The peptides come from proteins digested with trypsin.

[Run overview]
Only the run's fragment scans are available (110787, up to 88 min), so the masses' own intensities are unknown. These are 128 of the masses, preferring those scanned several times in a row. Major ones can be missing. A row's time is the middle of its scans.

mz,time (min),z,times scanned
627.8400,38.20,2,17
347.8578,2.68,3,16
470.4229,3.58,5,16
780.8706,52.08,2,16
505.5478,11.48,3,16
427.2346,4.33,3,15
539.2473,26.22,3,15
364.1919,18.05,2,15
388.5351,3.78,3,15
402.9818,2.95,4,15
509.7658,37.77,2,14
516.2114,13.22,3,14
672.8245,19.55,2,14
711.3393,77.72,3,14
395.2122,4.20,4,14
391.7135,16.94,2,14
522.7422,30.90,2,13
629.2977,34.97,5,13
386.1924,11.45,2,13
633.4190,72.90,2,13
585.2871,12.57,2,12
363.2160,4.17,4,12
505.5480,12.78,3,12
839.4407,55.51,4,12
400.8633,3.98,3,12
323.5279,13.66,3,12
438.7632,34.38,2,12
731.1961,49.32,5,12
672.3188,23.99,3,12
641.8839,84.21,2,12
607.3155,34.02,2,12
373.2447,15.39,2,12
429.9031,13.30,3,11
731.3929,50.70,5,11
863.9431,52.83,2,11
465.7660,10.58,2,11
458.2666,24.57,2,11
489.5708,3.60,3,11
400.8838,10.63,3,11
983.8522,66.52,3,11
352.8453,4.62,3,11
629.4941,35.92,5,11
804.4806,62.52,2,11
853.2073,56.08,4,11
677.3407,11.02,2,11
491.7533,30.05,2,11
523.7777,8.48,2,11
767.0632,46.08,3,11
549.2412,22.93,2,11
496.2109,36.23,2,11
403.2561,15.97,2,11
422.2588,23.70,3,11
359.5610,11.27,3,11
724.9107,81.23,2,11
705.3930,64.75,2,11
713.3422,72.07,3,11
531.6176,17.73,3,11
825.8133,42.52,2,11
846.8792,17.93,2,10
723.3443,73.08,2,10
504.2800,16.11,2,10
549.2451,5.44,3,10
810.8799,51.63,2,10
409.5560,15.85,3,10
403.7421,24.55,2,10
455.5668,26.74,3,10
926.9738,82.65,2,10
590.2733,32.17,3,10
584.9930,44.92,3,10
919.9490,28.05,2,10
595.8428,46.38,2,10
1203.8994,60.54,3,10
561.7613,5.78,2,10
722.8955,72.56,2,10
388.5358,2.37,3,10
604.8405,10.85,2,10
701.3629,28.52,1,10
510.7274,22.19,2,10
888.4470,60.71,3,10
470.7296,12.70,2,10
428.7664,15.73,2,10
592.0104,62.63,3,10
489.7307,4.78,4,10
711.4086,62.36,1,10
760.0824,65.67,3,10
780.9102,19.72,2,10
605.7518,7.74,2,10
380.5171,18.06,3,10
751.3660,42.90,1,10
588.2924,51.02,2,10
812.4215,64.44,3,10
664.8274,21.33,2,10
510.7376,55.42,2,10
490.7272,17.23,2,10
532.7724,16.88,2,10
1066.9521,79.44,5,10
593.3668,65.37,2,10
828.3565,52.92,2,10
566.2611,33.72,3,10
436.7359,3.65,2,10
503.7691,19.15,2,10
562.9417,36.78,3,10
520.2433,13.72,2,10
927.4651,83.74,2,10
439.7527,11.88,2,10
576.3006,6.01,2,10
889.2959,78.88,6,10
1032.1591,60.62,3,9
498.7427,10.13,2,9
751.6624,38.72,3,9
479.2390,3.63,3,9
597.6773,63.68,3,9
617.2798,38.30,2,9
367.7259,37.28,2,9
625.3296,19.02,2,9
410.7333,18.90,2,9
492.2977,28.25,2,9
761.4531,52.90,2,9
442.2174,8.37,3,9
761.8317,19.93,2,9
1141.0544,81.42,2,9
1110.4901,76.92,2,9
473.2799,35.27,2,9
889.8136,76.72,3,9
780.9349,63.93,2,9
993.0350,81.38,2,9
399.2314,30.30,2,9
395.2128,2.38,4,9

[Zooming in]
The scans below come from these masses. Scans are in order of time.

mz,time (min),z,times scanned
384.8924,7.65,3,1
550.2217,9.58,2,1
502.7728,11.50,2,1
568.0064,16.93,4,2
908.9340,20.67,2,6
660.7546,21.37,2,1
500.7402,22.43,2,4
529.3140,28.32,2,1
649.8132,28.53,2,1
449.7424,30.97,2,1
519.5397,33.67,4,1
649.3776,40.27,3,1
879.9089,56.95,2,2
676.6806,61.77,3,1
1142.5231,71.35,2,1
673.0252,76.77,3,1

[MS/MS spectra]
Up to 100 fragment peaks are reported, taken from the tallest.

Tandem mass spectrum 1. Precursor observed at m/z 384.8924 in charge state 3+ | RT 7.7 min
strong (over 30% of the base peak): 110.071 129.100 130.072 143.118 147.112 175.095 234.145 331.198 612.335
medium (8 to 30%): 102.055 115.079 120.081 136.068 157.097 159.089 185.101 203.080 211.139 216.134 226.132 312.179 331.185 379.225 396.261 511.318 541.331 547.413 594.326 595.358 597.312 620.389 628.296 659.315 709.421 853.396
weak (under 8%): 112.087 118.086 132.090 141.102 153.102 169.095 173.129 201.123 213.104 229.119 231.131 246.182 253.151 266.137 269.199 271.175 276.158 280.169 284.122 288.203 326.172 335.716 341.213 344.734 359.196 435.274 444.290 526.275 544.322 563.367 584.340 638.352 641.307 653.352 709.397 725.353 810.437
Peak annotations:
y1 147.11
y3-18^2 157.10
y2-18 216.13
y2 234.15
y5^2 271.18
y3 331.20
y4 444.29
y5 541.33
a6 584.34
b6-18 594.33
b6 612.34
b7 709.40
y7 709.42
Proposed peptides:
* DSLKPAPLPSK: 0.99

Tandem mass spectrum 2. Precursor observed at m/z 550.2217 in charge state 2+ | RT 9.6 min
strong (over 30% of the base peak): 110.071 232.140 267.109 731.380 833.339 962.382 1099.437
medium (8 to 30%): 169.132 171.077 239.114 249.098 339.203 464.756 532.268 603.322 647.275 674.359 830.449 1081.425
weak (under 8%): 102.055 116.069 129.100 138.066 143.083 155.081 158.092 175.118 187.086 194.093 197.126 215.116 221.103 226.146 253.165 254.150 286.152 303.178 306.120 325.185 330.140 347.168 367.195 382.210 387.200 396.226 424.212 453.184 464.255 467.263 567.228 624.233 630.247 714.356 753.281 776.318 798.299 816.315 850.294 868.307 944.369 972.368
Peak annotations:
imm. E 102.06
imm. H 110.07
y1-17 158.09
y1 175.12
y2-17 215.12
y2 232.14
a2 239.11
b2-18 249.10
b2 267.11
b3-18 306.12
y3-17 330.14
y3 347.17
b6 624.23
y6-17 630.25
y6 647.28
b7 753.28
y7 776.32
y8-17 816.32
y8 833.34
b8-18 850.29
b8 868.31
y9-18 944.37
y9 962.38
prec 1099.44
Proposed peptides:
* HEGENGEDGR: 0.99

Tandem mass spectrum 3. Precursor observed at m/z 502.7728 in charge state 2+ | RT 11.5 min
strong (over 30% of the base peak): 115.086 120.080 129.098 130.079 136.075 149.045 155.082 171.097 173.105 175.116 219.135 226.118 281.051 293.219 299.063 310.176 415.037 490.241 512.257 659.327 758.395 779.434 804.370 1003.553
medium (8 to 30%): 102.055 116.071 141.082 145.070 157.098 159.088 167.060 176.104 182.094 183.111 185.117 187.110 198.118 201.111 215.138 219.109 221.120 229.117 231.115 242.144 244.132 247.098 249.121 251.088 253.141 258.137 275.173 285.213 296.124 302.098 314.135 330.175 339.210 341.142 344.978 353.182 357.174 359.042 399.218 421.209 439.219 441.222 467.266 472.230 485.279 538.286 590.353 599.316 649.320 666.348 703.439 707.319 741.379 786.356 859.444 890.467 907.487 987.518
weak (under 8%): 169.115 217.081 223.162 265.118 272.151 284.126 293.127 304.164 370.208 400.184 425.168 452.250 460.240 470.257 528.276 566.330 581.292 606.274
Peak annotations:
imm. E 102.06
imm. Y 136.08
b2 226.12
y2 310.18
y3-18 421.21
y3 439.22
b4 467.27
y4 538.29
b5 566.33
y5-17 649.32
y5 666.35
y6 779.43
y7-17 890.47
y7 907.49
Proposed peptides:
* PQIQVEYK: 0.99

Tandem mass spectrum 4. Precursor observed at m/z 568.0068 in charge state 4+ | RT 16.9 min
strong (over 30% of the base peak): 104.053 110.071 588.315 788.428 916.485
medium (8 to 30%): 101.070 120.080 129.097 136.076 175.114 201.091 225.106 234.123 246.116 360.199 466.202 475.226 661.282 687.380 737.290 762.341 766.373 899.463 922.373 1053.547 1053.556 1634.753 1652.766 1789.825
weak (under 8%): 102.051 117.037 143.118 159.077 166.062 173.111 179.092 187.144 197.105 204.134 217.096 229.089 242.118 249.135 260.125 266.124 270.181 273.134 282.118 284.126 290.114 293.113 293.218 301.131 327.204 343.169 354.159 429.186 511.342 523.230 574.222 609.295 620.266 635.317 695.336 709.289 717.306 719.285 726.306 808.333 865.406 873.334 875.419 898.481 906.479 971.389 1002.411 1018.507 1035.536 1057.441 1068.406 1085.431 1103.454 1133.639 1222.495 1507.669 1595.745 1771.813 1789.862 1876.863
Peak annotations:
imm. Q 101.07
imm. M 104.05
imm. H 110.07
imm. F 120.08
imm. Y 136.08
int. HQ 266.12
int. YH-28 273.13
int. SHG 282.12
int. YE 293.11
int. YH 301.13
y3-17 343.17
y3 360.20
int. YHQ 429.19
y4 475.23
y5 588.32
y6 687.38
y7 788.43
y8-18 898.48
y8-17 899.46
y8 916.49
y9-18 1035.54
y9 1053.55
y13 1595.75
y14-18 1634.75
y14 1652.77
y15-18 1771.81
y15 1789.83
y16 1876.86
Proposed peptides:
* MNFSHGSYEYHQTVLDNAR: 0.99

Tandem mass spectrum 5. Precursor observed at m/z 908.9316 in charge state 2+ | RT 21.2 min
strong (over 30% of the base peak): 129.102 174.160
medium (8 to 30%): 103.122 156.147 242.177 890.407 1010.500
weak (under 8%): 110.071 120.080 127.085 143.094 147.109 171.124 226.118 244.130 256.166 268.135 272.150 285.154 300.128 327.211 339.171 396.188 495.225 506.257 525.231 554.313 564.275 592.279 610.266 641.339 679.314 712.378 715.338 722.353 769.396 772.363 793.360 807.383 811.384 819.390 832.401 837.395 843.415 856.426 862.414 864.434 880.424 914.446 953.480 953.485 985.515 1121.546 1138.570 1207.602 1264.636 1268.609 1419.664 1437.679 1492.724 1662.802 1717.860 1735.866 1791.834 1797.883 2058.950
Peak annotations:
a2 127.09
b5 396.19
y6 554.31
y7 641.34
b8 679.31
y8 712.38
y9 769.40
y10 856.43
y20^2 880.42
y11 953.48
y12 1010.50
y13-17 1121.55
y13 1138.57
y19 1662.80
Proposed peptides:
* GPPGSPGEQGPSGASGPAGPR: 0.99

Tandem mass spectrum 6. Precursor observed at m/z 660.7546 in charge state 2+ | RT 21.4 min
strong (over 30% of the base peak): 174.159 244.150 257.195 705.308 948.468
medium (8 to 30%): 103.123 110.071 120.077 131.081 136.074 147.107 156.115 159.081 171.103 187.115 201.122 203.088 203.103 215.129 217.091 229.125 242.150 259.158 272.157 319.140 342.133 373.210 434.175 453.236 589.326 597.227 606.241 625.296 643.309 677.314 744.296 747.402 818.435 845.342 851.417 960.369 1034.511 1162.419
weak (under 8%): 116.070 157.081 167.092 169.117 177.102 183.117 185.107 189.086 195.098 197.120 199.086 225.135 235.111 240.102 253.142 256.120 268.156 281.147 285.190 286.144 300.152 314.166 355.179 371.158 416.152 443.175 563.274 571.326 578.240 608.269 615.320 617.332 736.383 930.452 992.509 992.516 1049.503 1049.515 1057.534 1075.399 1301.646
Peak annotations:
imm. H 110.07
a2 131.08
imm. Y 136.07
y2 319.14
y3-18 416.15
y4 597.23
y5 744.30
y6 845.34
y7 960.37
y8 1075.40
y9 1162.42
Proposed peptides:
* GTSDDTFYDHY: 0.90

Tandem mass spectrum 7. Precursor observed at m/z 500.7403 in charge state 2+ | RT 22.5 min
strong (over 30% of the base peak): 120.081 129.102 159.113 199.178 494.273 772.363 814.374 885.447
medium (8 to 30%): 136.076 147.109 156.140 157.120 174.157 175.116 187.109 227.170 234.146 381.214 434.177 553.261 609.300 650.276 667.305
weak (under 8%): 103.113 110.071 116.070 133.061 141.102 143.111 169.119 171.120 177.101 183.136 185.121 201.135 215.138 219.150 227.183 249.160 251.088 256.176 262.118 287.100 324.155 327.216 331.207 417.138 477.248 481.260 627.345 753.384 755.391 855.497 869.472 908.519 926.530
Peak annotations:
imm. F 120.08
y1-18 129.10
a2 159.11
b2 187.11
y2 234.15
int. NGD 287.10
y3 381.21
y5 553.26
y6-17 650.28
y6 667.31
y7 814.37
Proposed peptides:
* SVFNGDFSK: 0.99

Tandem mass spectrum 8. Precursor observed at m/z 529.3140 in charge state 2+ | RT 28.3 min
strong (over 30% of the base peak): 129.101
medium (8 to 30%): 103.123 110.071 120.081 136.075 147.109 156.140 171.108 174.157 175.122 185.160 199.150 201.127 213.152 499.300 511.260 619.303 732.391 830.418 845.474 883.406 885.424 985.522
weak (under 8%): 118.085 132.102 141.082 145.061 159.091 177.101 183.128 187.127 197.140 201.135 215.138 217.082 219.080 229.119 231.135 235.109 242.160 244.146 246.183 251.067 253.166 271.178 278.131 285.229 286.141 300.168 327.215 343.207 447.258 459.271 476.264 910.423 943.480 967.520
Peak annotations: no assignments
Proposed peptides: not identified

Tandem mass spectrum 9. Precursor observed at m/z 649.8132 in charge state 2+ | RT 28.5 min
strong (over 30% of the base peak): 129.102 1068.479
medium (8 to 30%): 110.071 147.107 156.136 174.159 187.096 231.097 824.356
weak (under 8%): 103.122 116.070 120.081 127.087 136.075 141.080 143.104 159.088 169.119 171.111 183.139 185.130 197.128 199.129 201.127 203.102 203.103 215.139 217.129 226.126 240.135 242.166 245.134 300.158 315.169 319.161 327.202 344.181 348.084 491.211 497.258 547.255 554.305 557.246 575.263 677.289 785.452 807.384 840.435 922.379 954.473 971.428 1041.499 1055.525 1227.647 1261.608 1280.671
Peak annotations:
imm. F 120.08
y1-18 129.10
y3 319.16
b3 327.20
y5 491.21
y6 677.29
y7 824.36
y8 971.43
y9 1068.48
Proposed peptides:
* TKPFFWGDGDK as its M+1 isotope: 0.99

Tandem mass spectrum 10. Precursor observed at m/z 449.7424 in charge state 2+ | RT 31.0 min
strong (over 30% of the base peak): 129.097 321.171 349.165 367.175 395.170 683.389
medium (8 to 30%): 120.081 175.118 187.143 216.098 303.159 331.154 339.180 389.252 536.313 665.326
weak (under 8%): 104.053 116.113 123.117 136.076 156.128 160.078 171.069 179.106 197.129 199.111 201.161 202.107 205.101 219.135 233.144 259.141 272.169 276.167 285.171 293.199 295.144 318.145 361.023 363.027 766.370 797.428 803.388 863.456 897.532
Peak annotations:
imm. F 120.08
y1 175.12
b2 216.10
y2-17 259.14
y2 276.17
y3 389.25
y4 536.31
y5 683.39
y6 797.43
Proposed peptides:
* TNFFITR: 0.99

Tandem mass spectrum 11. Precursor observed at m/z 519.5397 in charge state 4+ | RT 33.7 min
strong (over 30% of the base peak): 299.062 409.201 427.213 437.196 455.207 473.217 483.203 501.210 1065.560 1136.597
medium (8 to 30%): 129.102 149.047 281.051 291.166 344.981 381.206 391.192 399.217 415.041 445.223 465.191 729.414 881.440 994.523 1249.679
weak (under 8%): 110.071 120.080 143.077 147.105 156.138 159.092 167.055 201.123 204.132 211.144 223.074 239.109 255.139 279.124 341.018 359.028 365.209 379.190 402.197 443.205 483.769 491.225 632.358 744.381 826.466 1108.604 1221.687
Peak annotations:
imm. H 110.07
imm. F 120.08
y1-18 129.10
y2 204.13
y3 291.17
y7^2 365.21
y4-18 402.20
y6 632.36
y7 729.41
b6 744.38
y8 826.47
b7 881.44
b8 994.52
b9 1065.56
a10 1108.60
b10 1136.60
a11 1221.69
b11 1249.68
Proposed peptides:
* SQFRPQHLAALPPLVESGK: 0.99

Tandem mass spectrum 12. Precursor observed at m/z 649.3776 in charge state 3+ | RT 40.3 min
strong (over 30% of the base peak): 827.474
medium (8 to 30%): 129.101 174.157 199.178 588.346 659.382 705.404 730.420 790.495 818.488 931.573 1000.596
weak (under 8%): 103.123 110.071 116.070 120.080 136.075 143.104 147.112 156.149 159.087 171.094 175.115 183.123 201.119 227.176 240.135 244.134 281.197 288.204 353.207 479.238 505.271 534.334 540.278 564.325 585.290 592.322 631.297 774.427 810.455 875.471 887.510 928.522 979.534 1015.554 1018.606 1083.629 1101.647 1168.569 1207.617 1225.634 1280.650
Peak annotations:
imm. H 110.07
a2 199.18
b2 227.18
int. PAA 240.14
y2 288.20
b7^2 353.21
int. PAASNV 540.28
y5 588.35
y6 659.38
b7 705.40
y7 730.42
a8 790.50
y8-17 810.46
b8 818.49
y8 827.47
y9 928.52
b9 931.57
b10-18 1000.60
y10 1015.55
b10 1018.61
b11-18 1101.65
Proposed peptides:
* LIIGHNGILSTPAASNVIR: 0.99

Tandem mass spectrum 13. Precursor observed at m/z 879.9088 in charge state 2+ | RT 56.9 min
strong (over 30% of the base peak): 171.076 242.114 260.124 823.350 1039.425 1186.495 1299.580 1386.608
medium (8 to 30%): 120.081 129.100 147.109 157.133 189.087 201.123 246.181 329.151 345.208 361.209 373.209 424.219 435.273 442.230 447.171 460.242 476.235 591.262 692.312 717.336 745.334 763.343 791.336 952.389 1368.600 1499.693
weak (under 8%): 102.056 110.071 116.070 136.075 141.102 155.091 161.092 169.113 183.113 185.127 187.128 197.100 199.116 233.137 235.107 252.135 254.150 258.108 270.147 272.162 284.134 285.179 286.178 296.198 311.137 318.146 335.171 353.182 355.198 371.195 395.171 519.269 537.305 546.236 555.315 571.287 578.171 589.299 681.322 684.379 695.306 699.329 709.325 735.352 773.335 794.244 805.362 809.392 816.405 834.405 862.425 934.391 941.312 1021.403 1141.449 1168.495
Peak annotations:
imm. E 102.06
imm. F 120.08
int. AI-28 157.13
a2 161.09
b2-18 171.08
int. IS-18 183.11
int. AI 185.13
b2 189.09
int. IS 201.12
int. FS 235.11
b3-18 242.11
y2 246.18
int. AIS-18 254.15
b3 260.12
int. AIS 272.16
int. TAI 286.18
b4-18 355.20
y3 361.21
b4 373.21
b5-18 442.23
b5 460.24
y4 476.24
b6-18 555.32
y5 591.26
y6 692.31
y7 823.35
y8-18 934.39
y8 952.39
y9 1039.43
y10 1186.50
y11 1299.58
y12-18 1368.60
y12 1386.61
y13 1499.69
Proposed peptides:
* STAISLFSEMTDDDVK: 0.99

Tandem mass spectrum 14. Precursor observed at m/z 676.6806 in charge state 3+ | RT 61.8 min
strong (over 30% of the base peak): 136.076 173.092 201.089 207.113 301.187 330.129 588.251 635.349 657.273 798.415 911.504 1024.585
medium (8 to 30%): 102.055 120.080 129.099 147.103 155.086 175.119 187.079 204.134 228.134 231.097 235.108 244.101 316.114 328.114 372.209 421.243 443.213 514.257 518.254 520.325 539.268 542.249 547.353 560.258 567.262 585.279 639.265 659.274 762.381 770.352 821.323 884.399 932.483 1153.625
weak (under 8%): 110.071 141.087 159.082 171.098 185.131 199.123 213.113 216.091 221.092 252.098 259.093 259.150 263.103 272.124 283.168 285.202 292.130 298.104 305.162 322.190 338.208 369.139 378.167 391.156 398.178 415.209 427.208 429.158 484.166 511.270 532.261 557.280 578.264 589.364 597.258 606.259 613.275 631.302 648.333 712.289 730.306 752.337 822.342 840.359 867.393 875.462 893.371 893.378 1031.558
Peak annotations:
imm. E 102.06
imm. F 120.08
y2 204.13
b2 228.13
y3 301.19
y6-17 631.30
b6-17 639.27
y6 648.33
y7 762.38
y8 875.46
b8 884.40
y9 932.48
y10 1031.56
Proposed peptides:
* INPDDTIDIVGLNEFAPGK: 0.90
Likely co-fragmented peptide: AEELLYDVVFR (2+, m/z 677.35): y1 175.12, b2 201.09, y2 322.19, b3 330.13, b4 443.21, y4 520.33, y5 635.35, y6 798.42, y7 911.50, y8 1024.59, y9 1153.63

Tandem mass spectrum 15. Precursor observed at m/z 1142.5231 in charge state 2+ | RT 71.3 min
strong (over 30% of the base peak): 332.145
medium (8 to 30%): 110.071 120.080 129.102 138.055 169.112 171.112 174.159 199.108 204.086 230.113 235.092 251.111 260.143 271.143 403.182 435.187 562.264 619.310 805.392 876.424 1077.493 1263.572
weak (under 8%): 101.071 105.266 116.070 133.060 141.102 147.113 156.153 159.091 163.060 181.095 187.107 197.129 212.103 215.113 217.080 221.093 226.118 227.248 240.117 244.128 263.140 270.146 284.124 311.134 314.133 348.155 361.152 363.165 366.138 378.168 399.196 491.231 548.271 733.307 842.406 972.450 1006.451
Peak annotations:
imm. Q 101.07
imm. W 159.09
int. GI 171.11
int. PT-18 181.10
a2 187.11
int. PT 199.11
y2-18 217.08
int. YG 221.09
y2 235.09
int. VY 263.14
int. APT 270.15
y3-18 314.13
y3 332.15
int. QYA 363.17
b3 378.17
int. AQQA 399.20
y4 403.18
b4 435.19
b5 548.27
b6 619.31
b7 805.39
b8 876.42
b10 1077.49
b11 1263.57
Proposed peptides:
* DVYGIAWASNWQYAQQAPTD: 0.99

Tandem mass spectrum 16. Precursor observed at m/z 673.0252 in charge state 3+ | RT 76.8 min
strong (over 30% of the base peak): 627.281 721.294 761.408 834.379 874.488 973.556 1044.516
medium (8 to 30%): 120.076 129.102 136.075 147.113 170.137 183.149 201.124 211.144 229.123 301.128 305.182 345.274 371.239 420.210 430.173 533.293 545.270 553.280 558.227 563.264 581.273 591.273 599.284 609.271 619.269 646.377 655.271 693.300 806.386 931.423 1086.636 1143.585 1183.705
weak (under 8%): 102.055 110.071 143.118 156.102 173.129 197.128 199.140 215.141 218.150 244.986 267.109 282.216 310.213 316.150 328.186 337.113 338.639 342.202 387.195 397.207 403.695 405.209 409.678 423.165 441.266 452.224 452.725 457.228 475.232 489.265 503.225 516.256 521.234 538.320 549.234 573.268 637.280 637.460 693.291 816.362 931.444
Peak annotations:
imm. E 102.06
imm. H 110.07
y1-18 129.10
imm. Y 136.08
y1 147.11
int. LP-28 183.15
y2-17 201.12
int. LP 211.14
y2 218.15
int. HE 267.11
b2 301.13
y3 305.18
int. PLV 310.21
int. IDS 316.15
int. VID 328.19
int. IDI 342.20
y4 420.21
b3 430.17
int. DIID 457.23
y5 533.29
int. PLVID 538.32
b4 558.23
y6 646.38
a5 693.30
b5 721.29
y7 761.41
a6 806.39
b6-18 816.36
b6 834.38
y8 874.49
b7 931.42
y9 973.56
b8 1044.52
y10 1086.64
b9 1143.59
Proposed peptides:
* YHEQYLPLVIDIIDSAK: 0.99

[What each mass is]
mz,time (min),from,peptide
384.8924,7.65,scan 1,DSLKPAPLPSK
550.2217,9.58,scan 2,HEGENGEDGR
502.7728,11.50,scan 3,PQIQVEYK
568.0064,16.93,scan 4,MNFSHGSYEYHQTVLDNAR
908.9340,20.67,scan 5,GPPGSPGEQGPSGASGPAGPR
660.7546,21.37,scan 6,GTSDDTFYDHY
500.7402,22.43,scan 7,SVFNGDFSK
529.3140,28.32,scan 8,no label
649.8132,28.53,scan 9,TKPFFWGDGDK as its M+1 isotope
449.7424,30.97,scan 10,TNFFITR
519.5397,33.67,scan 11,SQFRPQHLAALPPLVESGK
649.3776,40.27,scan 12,LIIGHNGILSTPAASNVIR
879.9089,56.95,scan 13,STAISLFSEMTDDDVK
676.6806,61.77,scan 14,INPDDTIDIVGLNEFAPGK
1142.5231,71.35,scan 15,DVYGIAWASNWQYAQQAPTD
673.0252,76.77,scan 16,YHEQYLPLVIDIIDSAK